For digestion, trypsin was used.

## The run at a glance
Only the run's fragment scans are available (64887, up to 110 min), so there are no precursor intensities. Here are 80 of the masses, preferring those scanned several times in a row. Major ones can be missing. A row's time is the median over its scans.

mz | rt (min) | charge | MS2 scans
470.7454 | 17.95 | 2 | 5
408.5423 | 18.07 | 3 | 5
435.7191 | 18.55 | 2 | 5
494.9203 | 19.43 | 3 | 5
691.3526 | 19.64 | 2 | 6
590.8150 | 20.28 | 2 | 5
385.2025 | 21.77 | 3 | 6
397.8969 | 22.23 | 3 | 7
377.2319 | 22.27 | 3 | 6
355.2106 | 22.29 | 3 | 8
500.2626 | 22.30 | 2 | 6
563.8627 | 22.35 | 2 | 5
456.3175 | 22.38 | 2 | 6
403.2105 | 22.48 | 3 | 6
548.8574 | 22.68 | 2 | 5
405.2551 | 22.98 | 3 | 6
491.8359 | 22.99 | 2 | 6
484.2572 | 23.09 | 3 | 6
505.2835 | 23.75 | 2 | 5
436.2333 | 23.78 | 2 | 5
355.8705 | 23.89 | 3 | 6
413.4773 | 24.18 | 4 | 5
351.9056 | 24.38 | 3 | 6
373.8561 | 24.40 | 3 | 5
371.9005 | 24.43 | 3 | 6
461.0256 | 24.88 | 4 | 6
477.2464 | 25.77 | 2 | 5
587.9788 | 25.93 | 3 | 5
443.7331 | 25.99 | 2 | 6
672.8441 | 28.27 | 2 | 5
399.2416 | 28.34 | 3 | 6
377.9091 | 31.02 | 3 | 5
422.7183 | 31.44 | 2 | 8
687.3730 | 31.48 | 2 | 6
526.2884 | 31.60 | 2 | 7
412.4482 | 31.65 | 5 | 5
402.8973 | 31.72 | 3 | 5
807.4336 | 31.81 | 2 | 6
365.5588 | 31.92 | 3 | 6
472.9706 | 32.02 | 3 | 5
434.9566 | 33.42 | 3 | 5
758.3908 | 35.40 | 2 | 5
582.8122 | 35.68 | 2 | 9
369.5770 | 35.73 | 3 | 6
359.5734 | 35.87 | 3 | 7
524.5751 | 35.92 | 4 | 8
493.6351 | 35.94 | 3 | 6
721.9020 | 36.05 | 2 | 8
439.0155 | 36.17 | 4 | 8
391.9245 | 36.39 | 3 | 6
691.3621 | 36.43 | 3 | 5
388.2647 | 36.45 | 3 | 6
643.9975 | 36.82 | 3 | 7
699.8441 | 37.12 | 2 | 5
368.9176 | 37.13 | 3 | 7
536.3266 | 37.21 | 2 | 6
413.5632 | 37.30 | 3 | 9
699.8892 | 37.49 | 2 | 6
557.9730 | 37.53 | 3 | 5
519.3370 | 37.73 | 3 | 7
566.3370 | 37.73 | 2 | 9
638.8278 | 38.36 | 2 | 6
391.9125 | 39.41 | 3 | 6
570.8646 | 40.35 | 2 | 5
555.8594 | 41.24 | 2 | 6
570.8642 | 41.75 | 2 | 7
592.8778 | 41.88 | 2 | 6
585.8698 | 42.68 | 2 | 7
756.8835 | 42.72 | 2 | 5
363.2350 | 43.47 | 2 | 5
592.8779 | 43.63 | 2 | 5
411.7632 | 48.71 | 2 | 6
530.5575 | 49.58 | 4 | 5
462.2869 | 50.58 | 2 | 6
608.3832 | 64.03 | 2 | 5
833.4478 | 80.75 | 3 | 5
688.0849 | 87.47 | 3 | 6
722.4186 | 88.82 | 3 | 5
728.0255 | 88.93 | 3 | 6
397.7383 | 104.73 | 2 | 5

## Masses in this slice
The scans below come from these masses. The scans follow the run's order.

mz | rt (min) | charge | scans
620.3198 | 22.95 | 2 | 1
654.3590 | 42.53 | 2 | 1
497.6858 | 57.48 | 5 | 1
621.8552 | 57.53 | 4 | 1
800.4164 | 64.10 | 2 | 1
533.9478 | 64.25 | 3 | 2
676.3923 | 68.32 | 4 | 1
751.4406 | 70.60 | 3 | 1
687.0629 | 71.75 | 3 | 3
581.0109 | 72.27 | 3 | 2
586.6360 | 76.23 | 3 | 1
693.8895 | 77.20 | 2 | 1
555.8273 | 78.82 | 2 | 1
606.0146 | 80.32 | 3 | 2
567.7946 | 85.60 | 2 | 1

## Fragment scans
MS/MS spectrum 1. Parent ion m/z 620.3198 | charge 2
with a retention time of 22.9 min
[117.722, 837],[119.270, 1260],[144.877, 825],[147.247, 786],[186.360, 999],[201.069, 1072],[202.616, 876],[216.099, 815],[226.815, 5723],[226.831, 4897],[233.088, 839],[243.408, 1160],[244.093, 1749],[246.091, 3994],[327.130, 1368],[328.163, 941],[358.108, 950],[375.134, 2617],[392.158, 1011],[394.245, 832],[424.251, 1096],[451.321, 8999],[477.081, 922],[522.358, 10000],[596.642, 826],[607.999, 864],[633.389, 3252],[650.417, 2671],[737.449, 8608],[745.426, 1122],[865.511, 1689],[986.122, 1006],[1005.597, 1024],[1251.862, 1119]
Interpretation: [+42.0106]-M[+15.9949]NAQSQAK[+304.2071]
Assignment confidence: 99%
What each peak is:
216.099,QS internal
358.108,b3-NH3
375.134,b3
424.251,y5-H2O²⁺
451.321,y1
522.358,y2
633.389,y3-NH3
650.417,y3
737.449,y4
865.511,y5

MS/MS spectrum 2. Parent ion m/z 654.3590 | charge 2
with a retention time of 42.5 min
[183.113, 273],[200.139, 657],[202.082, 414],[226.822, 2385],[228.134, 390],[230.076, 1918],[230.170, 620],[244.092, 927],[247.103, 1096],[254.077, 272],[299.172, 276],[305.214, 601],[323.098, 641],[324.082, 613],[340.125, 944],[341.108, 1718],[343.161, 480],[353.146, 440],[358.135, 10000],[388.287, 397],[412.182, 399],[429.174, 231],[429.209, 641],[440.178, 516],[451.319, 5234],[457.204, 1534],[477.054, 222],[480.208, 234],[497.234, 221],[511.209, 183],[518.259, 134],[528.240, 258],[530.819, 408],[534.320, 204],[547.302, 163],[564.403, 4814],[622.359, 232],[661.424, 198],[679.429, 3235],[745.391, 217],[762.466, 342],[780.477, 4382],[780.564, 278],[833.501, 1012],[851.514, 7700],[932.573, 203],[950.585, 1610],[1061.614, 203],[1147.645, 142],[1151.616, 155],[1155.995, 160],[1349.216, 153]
Interpretation: NDQVATDLK[+304.2071]
Assignment confidence: 99%
What each peak is:
200.139,QV-CO internal
202.082,a2
228.134,QV internal
230.076,b2
244.092,DQ internal
299.172,QVA internal
305.214,cleaved tag
340.125,b3-H2O
341.108,b3-NH3
343.161,DQV internal
358.135,b3
429.209,a4
440.178,b4-NH3
451.319,y1
457.204,b4
511.209,b5-NH3
528.240,b5
530.819,y7-H2O²⁺
564.403,y2
661.424,y3-H2O
679.429,y3
762.466,y4-H2O
780.477,y4
833.501,y5-H2O
851.514,y5
932.573,y6-H2O
950.585,y6
1061.614,y7-NH3

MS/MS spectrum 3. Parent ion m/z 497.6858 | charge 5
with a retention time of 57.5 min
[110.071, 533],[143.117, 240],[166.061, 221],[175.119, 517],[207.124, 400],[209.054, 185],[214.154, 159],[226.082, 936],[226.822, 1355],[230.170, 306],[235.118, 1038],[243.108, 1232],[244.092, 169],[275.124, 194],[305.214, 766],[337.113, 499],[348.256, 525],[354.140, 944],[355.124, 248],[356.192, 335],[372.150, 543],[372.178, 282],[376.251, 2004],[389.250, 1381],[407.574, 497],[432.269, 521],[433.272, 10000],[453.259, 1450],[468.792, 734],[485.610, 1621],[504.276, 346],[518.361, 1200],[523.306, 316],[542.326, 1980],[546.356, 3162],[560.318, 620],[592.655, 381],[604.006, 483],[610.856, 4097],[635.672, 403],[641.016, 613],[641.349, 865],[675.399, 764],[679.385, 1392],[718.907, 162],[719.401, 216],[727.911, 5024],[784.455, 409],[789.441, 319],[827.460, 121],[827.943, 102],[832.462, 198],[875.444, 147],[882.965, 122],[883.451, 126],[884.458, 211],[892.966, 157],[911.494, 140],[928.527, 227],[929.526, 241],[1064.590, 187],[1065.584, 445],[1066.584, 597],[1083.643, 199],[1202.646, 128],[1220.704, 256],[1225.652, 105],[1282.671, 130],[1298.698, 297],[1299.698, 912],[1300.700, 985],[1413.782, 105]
Interpretation: [+304.2071]-AGLENQLPHHFK[+304.2071]DTLR
Assignment confidence: 99%
What each peak is:
110.071,imm H
175.119,y1
207.124,PH-CO internal
226.082,EN-H2O internal
235.118,PH internal
243.108,NQ internal
244.092,EN internal
275.124,HH internal
305.214,cleaved tag
348.256,a1
354.140,ENQ-H2O internal
356.192,NQL internal
372.150,ENQ internal
372.178,PHH internal
376.251,b1
389.250,y3
407.574,y7³⁺
433.272,b2
453.259,y8³⁺
468.792,y5²⁺
485.610,y9³⁺
504.276,y4
518.361,a3
523.306,y10³⁺
542.326,y6²⁺
546.356,b3
604.006,y12³⁺
610.856,y7²⁺
675.399,b4
679.385,y8²⁺
718.907,y9-H2O²⁺
719.401,y9-NH3²⁺
727.911,y9²⁺
784.455,y10²⁺
789.441,b5
832.462,HFK[+304.2071]D internal
1083.643,y6
1220.704,y7

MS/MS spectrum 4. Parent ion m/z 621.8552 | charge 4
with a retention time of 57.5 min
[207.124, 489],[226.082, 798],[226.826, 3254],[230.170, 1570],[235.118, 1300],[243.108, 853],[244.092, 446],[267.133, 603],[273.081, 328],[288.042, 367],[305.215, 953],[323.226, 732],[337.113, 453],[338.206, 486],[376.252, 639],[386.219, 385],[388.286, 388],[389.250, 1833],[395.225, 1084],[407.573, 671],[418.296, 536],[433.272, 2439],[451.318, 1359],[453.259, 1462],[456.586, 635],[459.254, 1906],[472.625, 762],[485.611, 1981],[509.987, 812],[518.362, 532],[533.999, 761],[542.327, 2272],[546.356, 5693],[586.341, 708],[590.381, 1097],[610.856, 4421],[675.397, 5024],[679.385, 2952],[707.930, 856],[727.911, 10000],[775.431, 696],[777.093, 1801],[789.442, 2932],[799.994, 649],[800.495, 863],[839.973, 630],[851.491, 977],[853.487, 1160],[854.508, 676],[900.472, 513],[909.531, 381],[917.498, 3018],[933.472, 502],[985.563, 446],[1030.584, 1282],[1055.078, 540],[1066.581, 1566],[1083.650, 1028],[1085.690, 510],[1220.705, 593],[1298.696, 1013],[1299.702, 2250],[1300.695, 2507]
Same neutral mass as scan 3, at another charge and at about the same time. The peaks in common include that scan's y6²⁺, y7, y7²⁺, y7³⁺, y8²⁺, y8³⁺, y9²⁺ and y9³⁺.
Interpretation: [+304.2071]-AGLENQLPHHFK[+304.2071]DTLR
Assignment confidence: 99%
What each peak is:
207.124,PH-CO internal
226.082,EN-H2O internal
235.118,PH internal
243.108,NQ internal
244.092,EN internal
305.215,cleaved tag
376.252,b1
389.250,y3
407.573,y7³⁺
433.272,b2
453.259,y8³⁺
485.611,y9³⁺
518.362,a3
542.327,y6²⁺
546.356,b3
610.856,y7²⁺
675.397,b4
679.385,y8²⁺
727.911,y9²⁺
789.442,b5
839.973,y11-NH3²⁺
900.472,b6-NH3
917.498,b6
1030.584,b7
1055.078,y15²⁺
1083.650,y6
1220.705,y7

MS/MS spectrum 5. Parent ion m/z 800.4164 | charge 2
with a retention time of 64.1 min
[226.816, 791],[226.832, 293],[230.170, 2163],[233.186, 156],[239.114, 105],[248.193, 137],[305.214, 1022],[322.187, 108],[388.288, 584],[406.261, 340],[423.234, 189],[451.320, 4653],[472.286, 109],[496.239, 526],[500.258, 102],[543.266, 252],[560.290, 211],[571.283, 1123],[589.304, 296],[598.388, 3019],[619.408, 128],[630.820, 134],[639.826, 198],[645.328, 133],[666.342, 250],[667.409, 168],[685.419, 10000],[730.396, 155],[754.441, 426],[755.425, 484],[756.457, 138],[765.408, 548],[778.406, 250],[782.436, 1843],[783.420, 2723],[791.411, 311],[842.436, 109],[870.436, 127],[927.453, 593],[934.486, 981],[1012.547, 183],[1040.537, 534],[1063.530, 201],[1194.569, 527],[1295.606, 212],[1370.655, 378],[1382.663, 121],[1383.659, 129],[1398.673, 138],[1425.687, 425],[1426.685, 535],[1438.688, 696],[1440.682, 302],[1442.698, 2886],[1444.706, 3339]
Interpretation: [+304.2071]-TMEGFGIHTFR
Assignment confidence: 90%
What each peak is:
305.214,cleaved tag
322.187,y2
406.261,b1
423.234,y3
543.266,y4-NH3
560.290,y4
589.304,b8²⁺
630.820,b9-H2O²⁺
639.826,b9²⁺
666.342,b3
730.396,y6
791.411,p-H2O²⁺
842.436,a5
870.436,b5
927.453,b6
934.486,y8
1012.547,a7
1040.537,b7
1063.530,y9
1194.569,y10

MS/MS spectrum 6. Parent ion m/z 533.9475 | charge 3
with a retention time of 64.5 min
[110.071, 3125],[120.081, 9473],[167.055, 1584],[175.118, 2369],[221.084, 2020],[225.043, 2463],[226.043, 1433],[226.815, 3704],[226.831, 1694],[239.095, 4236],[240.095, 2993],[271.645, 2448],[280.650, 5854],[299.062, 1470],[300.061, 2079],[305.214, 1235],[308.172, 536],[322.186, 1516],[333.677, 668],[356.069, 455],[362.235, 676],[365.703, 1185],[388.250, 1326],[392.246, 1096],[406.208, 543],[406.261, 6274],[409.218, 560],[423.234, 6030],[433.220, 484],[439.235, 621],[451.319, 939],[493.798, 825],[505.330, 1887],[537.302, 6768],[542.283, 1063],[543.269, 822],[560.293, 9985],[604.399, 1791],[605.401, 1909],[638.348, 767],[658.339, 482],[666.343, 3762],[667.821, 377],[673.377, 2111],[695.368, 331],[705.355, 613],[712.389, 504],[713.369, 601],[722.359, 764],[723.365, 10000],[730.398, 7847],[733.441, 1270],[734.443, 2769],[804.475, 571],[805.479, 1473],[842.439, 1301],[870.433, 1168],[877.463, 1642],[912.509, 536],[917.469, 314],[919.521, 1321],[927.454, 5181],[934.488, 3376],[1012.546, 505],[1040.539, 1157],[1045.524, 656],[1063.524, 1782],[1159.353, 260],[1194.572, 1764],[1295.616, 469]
Same neutral mass as scan 5, at another charge and at about the same time. Shared peaks include scan 5's b7, y2, y3, y4, y6, y8, y9 and y10.
Interpretation: [+304.2071]-TMEGFGIHTFR
Assignment confidence: 99%
What each peak is:
110.071,imm H
120.081,imm F
175.118,y1
271.645,y4-H2O²⁺
280.650,y4²⁺
305.214,cleaved tag
308.172,GIH internal
322.186,y2
365.703,y6²⁺
406.208,y3-NH3
406.261,b1
409.218,GIHT internal
423.234,y3
439.235,y7²⁺
537.302,b2
542.283,y4-H2O
543.269,y4-NH3
560.293,y4
638.348,a3
666.343,b3
673.377,y5
695.368,a4
705.355,b4-H2O
712.389,y6-H2O
723.365,b4
730.398,y6
842.439,a5
870.433,b5
877.463,y7
917.469,y8-NH3
927.454,b6
934.488,y8
1012.546,a7
1040.539,b7
1045.524,y9-H2O
1063.524,y9
1194.572,y10

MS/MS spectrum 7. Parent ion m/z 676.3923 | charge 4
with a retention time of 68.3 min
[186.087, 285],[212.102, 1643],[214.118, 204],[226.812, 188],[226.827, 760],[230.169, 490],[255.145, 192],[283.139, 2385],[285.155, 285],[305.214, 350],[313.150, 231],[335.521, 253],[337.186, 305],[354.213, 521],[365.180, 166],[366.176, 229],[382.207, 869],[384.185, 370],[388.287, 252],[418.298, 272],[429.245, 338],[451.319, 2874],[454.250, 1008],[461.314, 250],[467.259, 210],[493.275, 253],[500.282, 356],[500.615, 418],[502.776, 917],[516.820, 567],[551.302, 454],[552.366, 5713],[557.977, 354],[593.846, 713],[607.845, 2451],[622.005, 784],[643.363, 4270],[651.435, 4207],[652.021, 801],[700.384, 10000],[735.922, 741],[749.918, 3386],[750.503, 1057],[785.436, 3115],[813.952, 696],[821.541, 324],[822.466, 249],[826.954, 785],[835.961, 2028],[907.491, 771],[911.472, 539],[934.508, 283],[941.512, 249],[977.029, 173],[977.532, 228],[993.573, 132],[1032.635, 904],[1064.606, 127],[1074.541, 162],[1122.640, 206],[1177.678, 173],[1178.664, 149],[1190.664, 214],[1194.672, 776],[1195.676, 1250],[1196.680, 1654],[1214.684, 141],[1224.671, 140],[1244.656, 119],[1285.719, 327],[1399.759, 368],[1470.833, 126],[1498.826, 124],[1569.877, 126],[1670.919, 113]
Interpretation: [+304.2071]-RPDYAPPLANVATPNAVVTK[+304.2071]
Assignment confidence: 99%
What each peak is:
186.087,AN internal
212.102,PN internal
214.118,NV internal
283.139,PNA internal
285.155,ANV internal
305.214,cleaved tag
313.150,TPN internal
382.207,PNAV internal
384.185,ATPN internal
451.319,y1
454.250,b5²⁺
461.314,b1
493.275,PPLAN internal
502.776,b6²⁺
516.820,y7²⁺
551.302,b7²⁺
552.366,y2
607.845,b8²⁺
643.363,b9²⁺
651.435,y3
700.384,b10²⁺
749.918,b11²⁺
750.503,y4
785.436,b12²⁺
821.541,y5
826.954,b13-H2O²⁺
835.961,b13²⁺
907.491,b5
941.512,b15²⁺
977.029,b16²⁺
977.532,b16²⁺ iso1
1032.635,y7
1196.680,b8-H2O
1214.684,b8
1285.719,b9
1399.759,b10
1470.833,a11
1498.826,b11
1569.877,b12
1670.919,b13

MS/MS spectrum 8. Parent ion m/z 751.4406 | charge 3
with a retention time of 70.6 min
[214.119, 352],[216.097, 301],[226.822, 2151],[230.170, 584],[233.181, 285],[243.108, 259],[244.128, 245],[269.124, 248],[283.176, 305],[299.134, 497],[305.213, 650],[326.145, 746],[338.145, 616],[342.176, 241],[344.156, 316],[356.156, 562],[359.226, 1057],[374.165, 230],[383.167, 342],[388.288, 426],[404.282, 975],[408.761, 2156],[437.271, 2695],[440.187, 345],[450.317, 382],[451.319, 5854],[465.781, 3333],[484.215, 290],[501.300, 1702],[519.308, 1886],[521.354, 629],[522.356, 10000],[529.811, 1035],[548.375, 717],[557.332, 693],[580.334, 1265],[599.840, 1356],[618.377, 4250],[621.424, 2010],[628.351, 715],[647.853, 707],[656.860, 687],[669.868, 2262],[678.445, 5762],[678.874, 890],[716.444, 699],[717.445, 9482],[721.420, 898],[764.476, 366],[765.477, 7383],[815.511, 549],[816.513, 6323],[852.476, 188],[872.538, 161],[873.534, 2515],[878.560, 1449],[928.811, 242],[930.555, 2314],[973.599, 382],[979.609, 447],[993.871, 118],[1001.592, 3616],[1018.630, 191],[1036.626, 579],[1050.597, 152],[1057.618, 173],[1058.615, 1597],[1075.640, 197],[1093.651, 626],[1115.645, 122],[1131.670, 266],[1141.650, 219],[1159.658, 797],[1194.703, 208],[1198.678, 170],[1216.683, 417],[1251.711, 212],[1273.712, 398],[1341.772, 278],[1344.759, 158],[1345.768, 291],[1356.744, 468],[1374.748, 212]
Interpretation: [+304.2071]-VDVVVGGAGTGGTLSGVAK[+304.2071]
Assignment confidence: 99%
What each peak is:
214.119,VGG internal
216.097,GTG internal
243.108,GGAG internal
244.128,SGV internal
305.213,cleaved tag
404.282,b1
451.319,y1
501.300,b2-H2O
519.308,b2
522.356,y2
618.377,b3
621.424,y3
678.445,y4
717.445,b4
765.477,y5
816.513,b5
873.534,b6
878.560,y6
930.555,b7
973.599,a8
979.609,y7
1001.592,b8
1036.626,y8
1058.615,b9
1075.640,y9-H2O
1093.651,y9
1131.670,a10
1141.650,b10-H2O
1159.658,b10
1194.703,y10
1198.678,b11-H2O
1216.683,b11
1251.711,y11
1273.712,b12
1356.744,b13-H2O
1374.748,b13

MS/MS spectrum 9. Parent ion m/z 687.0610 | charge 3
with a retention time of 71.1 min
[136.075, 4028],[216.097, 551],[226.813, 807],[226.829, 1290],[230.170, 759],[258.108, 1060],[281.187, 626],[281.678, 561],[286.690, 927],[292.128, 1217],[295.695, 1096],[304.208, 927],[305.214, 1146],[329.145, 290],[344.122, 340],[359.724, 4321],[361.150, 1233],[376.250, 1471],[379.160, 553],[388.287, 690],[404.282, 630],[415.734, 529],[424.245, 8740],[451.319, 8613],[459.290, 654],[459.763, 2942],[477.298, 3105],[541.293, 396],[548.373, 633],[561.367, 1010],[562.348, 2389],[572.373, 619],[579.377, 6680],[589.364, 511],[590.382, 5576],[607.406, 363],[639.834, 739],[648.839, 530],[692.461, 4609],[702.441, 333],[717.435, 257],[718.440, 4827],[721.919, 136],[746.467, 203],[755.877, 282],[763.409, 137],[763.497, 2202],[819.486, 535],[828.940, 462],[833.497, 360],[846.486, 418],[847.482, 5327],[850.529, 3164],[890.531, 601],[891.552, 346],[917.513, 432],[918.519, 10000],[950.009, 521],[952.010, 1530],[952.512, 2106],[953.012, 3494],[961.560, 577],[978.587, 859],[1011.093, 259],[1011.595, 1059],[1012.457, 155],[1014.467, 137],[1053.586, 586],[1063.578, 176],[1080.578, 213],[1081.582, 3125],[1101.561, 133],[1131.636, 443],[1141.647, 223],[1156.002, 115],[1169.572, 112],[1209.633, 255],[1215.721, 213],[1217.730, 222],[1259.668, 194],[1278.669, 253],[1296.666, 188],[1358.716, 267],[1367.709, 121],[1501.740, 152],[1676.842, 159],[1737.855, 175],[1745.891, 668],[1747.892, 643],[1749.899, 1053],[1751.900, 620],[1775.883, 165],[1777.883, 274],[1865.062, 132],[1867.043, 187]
Interpretation: [+304.2071]-ATLQEAYQSALQK[+304.2071]
Assignment confidence: 99%
What each peak is:
136.075,imm Y
216.097,QS internal
258.108,QE internal
281.678,y2-NH3²⁺
292.128,YQ internal
305.214,cleaved tag
329.145,QEA internal
361.150,YQS-H2O internal
376.250,b1
379.160,YQS internal
451.319,y1
459.290,b2-H2O
477.298,b2
561.367,y2-H2O
562.348,y2-NH3
572.373,b3-H2O
579.377,y2
590.382,b3
692.461,y3
718.440,b4
746.467,y4-NH3
763.497,y4
819.486,a5
833.497,y5-NH3
847.482,b5
850.529,y5
918.519,b6
961.560,y6-NH3
978.587,y6
1053.586,a7
1063.578,b7-H2O
1081.582,b7
1141.647,y7
1209.633,b8
1278.669,b9-H2O
1296.666,b9
1367.709,b10

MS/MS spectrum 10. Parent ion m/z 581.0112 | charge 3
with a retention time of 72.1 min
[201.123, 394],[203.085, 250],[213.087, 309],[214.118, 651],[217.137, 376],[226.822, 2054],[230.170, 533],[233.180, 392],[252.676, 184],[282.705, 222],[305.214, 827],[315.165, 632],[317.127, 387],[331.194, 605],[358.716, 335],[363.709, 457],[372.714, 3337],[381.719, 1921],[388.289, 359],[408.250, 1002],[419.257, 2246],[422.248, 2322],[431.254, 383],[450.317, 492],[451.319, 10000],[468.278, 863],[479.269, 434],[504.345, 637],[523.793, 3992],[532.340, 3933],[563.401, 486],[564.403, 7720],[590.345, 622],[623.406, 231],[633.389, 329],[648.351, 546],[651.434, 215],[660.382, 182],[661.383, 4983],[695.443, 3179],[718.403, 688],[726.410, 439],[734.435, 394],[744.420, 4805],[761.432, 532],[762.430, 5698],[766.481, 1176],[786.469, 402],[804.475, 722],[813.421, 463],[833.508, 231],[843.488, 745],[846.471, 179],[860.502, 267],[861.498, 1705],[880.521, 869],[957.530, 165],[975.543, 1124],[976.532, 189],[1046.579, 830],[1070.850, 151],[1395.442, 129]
Interpretation: [+304.2071]-NIETVNAMLK[+304.2071]
Assignment confidence: 99%
What each peak is:
201.123,TV internal
203.085,AM internal
214.118,VN internal
282.705,y2²⁺
305.214,cleaved tag
315.165,TVN internal
317.127,NAM internal
419.257,b1
451.319,y1
504.345,a2
532.340,b2
564.403,y2
633.389,a3
661.383,b3
695.443,y3
734.435,a4
744.420,b4-H2O
762.430,b4
766.481,y4
833.508,a5
843.488,b5-H2O
861.498,b5
880.521,y5
957.530,b6-H2O
975.543,b6
1046.579,b7

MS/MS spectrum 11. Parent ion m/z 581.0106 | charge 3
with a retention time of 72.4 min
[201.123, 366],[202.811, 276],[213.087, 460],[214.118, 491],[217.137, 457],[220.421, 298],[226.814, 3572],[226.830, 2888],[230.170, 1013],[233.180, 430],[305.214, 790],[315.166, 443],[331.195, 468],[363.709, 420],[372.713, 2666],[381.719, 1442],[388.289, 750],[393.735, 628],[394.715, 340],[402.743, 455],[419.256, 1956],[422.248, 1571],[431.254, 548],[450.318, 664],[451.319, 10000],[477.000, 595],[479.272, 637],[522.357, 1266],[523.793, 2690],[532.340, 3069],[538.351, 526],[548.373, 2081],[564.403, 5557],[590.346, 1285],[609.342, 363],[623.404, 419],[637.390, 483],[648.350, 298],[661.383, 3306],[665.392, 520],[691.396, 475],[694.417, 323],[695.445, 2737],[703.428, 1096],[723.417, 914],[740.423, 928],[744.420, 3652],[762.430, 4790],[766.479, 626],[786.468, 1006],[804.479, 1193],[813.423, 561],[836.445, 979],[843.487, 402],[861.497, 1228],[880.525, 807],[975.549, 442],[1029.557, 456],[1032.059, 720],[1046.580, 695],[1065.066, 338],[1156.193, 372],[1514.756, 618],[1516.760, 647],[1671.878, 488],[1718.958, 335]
Same precursor as scan 10 and at about the same time. Shared peaks include scan 10's b5, b6, b7, y1, y2, y3, y4 and y5.
Interpretation: [+304.2071]-NIETVNAMLK[+304.2071]
Assignment confidence: 99%
What each peak is:
201.123,TV internal
214.118,VN internal
305.214,cleaved tag
315.166,TVN internal
419.256,b1
451.319,y1
532.340,b2
564.403,y2
661.383,b3
695.445,y3
744.420,b4-H2O
762.430,b4
766.479,y4
843.487,b5-H2O
861.497,b5
880.525,y5
975.549,b6
1029.557,b7-NH3
1046.580,b7

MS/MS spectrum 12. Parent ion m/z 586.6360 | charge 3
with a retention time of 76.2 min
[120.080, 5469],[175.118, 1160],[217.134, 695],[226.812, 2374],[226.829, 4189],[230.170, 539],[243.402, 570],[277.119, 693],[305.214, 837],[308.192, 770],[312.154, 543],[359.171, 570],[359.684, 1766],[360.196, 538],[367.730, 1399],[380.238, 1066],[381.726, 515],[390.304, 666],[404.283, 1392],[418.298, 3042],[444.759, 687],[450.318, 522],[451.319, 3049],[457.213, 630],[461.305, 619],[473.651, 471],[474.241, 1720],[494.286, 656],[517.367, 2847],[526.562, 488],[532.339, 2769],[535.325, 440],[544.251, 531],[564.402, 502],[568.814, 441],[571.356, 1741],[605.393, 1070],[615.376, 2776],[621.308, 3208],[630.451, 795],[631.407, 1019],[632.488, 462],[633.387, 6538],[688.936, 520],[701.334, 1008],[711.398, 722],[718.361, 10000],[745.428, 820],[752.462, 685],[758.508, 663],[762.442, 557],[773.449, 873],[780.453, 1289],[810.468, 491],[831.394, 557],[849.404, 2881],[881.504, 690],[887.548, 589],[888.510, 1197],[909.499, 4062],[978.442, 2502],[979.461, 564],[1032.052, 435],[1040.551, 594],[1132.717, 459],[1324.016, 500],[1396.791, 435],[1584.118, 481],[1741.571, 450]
Interpretation: [+304.2071]-INTFEMPFNGQR
Assignment confidence: 99%
What each peak is:
120.080,imm F
175.118,y1
277.119,FE internal
305.214,cleaved tag
359.171,PFN internal
359.684,y6²⁺
360.196,y3
390.304,a1
418.298,b1
457.213,y4-NH3
474.241,y4
532.339,b2
544.251,PFNGQ internal
605.393,a3
615.376,b3-H2O
621.308,y5
633.387,b3
701.334,y6-NH3
718.361,y6
752.462,a4
762.442,b4-H2O
780.453,b4
849.404,y7
881.504,a5
909.499,b5
978.442,y8

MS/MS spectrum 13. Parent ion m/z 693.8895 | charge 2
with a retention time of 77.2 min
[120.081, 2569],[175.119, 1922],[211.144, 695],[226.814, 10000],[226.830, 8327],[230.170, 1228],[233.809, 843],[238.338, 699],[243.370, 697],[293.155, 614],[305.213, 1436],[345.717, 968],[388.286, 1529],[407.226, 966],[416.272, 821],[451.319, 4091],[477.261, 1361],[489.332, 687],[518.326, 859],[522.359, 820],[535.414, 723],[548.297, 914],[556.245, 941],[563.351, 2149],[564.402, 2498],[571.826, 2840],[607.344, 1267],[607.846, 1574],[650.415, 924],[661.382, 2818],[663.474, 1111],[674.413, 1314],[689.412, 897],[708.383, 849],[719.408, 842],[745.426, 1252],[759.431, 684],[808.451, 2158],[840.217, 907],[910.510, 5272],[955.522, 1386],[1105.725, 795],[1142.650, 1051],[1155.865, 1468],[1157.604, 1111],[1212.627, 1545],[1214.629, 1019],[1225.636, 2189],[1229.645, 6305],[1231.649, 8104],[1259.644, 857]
Interpretation: [+304.2071]-GDAIFFVTGR
Assignment confidence: 99%
What each peak is:
120.081,imm F
175.119,y1
305.213,cleaved tag
477.261,b2
548.297,b3
661.382,b4
708.383,y6-H2O
808.451,b5
910.510,y8
955.522,b6

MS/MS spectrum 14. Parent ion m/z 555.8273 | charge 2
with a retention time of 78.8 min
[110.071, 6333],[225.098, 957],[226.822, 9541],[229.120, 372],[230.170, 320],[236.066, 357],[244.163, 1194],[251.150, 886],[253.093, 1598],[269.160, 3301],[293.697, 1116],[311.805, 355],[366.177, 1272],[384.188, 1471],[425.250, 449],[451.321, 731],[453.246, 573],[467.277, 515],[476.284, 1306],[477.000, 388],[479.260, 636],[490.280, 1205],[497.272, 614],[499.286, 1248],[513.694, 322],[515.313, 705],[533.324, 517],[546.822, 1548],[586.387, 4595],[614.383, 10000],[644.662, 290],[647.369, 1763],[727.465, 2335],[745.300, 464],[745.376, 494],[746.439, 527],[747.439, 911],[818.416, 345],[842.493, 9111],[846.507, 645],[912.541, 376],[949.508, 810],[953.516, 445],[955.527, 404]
Interpretation: [+304.2071]-D[-18.0106]IVIDHL
Assignment confidence: 85%
What each peak is:
110.071,imm H
225.098,DH-CO internal
229.120,ID internal
251.150,y2-H2O
253.093,DH internal
269.160,y2
366.177,y3-H2O
384.188,y3
479.260,y4-H2O
490.280,b6²⁺
497.272,y4
515.313,b2
546.822,p-H2O²⁺
586.387,a3
614.383,b3
727.465,b4
842.493,b5

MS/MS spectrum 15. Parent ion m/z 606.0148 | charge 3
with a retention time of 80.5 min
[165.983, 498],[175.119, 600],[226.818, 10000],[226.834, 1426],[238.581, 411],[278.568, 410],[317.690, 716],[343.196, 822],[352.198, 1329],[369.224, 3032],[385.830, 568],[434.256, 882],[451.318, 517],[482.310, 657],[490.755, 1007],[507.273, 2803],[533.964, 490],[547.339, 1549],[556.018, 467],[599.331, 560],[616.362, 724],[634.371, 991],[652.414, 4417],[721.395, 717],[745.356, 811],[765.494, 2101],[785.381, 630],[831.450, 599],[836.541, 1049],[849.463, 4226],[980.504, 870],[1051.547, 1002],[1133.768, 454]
Interpretation: [+304.2071]-ELSSQMAIGLLPPR
Assignment confidence: 99%
What each peak is:
175.119,y1
352.198,y3-NH3
369.224,y3
434.256,b1
482.310,y4
547.339,b2
616.362,b3-H2O
634.371,b3
652.414,y6
721.395,b4
765.494,y7
831.450,b5-H2O
836.541,y8
849.463,b5
980.504,b6
1051.547,b7

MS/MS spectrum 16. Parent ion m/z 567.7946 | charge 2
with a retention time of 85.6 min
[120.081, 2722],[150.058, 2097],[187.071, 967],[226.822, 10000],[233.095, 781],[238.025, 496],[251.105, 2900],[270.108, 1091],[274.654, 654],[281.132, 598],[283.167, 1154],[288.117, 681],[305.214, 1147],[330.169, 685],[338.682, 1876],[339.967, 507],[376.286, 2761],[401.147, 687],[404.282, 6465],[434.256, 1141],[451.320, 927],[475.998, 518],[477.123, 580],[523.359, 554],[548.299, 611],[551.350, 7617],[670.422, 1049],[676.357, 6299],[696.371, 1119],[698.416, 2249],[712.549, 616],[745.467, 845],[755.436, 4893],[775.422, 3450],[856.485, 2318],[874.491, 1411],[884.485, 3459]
Interpretation: [+304.2071]-VFFGETM
Assignment confidence: 99%
What each peak is:
120.081,imm F
150.058,y1
187.071,GE internal
233.095,y2-H2O
251.105,y2
270.108,GET-H2O internal
288.117,GET internal
305.214,cleaved tag
376.286,a1
404.282,b1
523.359,a2
551.350,b2
670.422,a3
698.416,b3
755.436,b4
856.485,a5
884.485,b5

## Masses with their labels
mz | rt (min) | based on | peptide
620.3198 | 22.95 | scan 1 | [+42.0106]-M[+15.9949]NAQSQAK[+304.2071]
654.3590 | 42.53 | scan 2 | NDQVATDLK[+304.2071]
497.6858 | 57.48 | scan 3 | [+304.2071]-AGLENQLPHHFK[+304.2071]DTLR
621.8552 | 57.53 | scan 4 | [+304.2071]-AGLENQLPHHFK[+304.2071]DTLR
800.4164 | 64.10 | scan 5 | [+304.2071]-TMEGFGIHTFR
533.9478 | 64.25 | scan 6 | [+304.2071]-TMEGFGIHTFR
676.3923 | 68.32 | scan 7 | [+304.2071]-RPDYAPPLANVATPNAVVTK[+304.2071]
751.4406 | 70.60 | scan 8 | [+304.2071]-VDVVVGGAGTGGTLSGVAK[+304.2071]
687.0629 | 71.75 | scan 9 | [+304.2071]-ATLQEAYQSALQK[+304.2071]
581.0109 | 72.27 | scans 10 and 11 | [+304.2071]-NIETVNAMLK[+304.2071]
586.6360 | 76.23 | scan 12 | [+304.2071]-INTFEMPFNGQR
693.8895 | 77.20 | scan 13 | [+304.2071]-GDAIFFVTGR
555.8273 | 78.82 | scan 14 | [+304.2071]-D[-18.0106]IVIDHL
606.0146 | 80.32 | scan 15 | [+304.2071]-ELSSQMAIGLLPPR
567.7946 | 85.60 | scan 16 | [+304.2071]-VFFGETM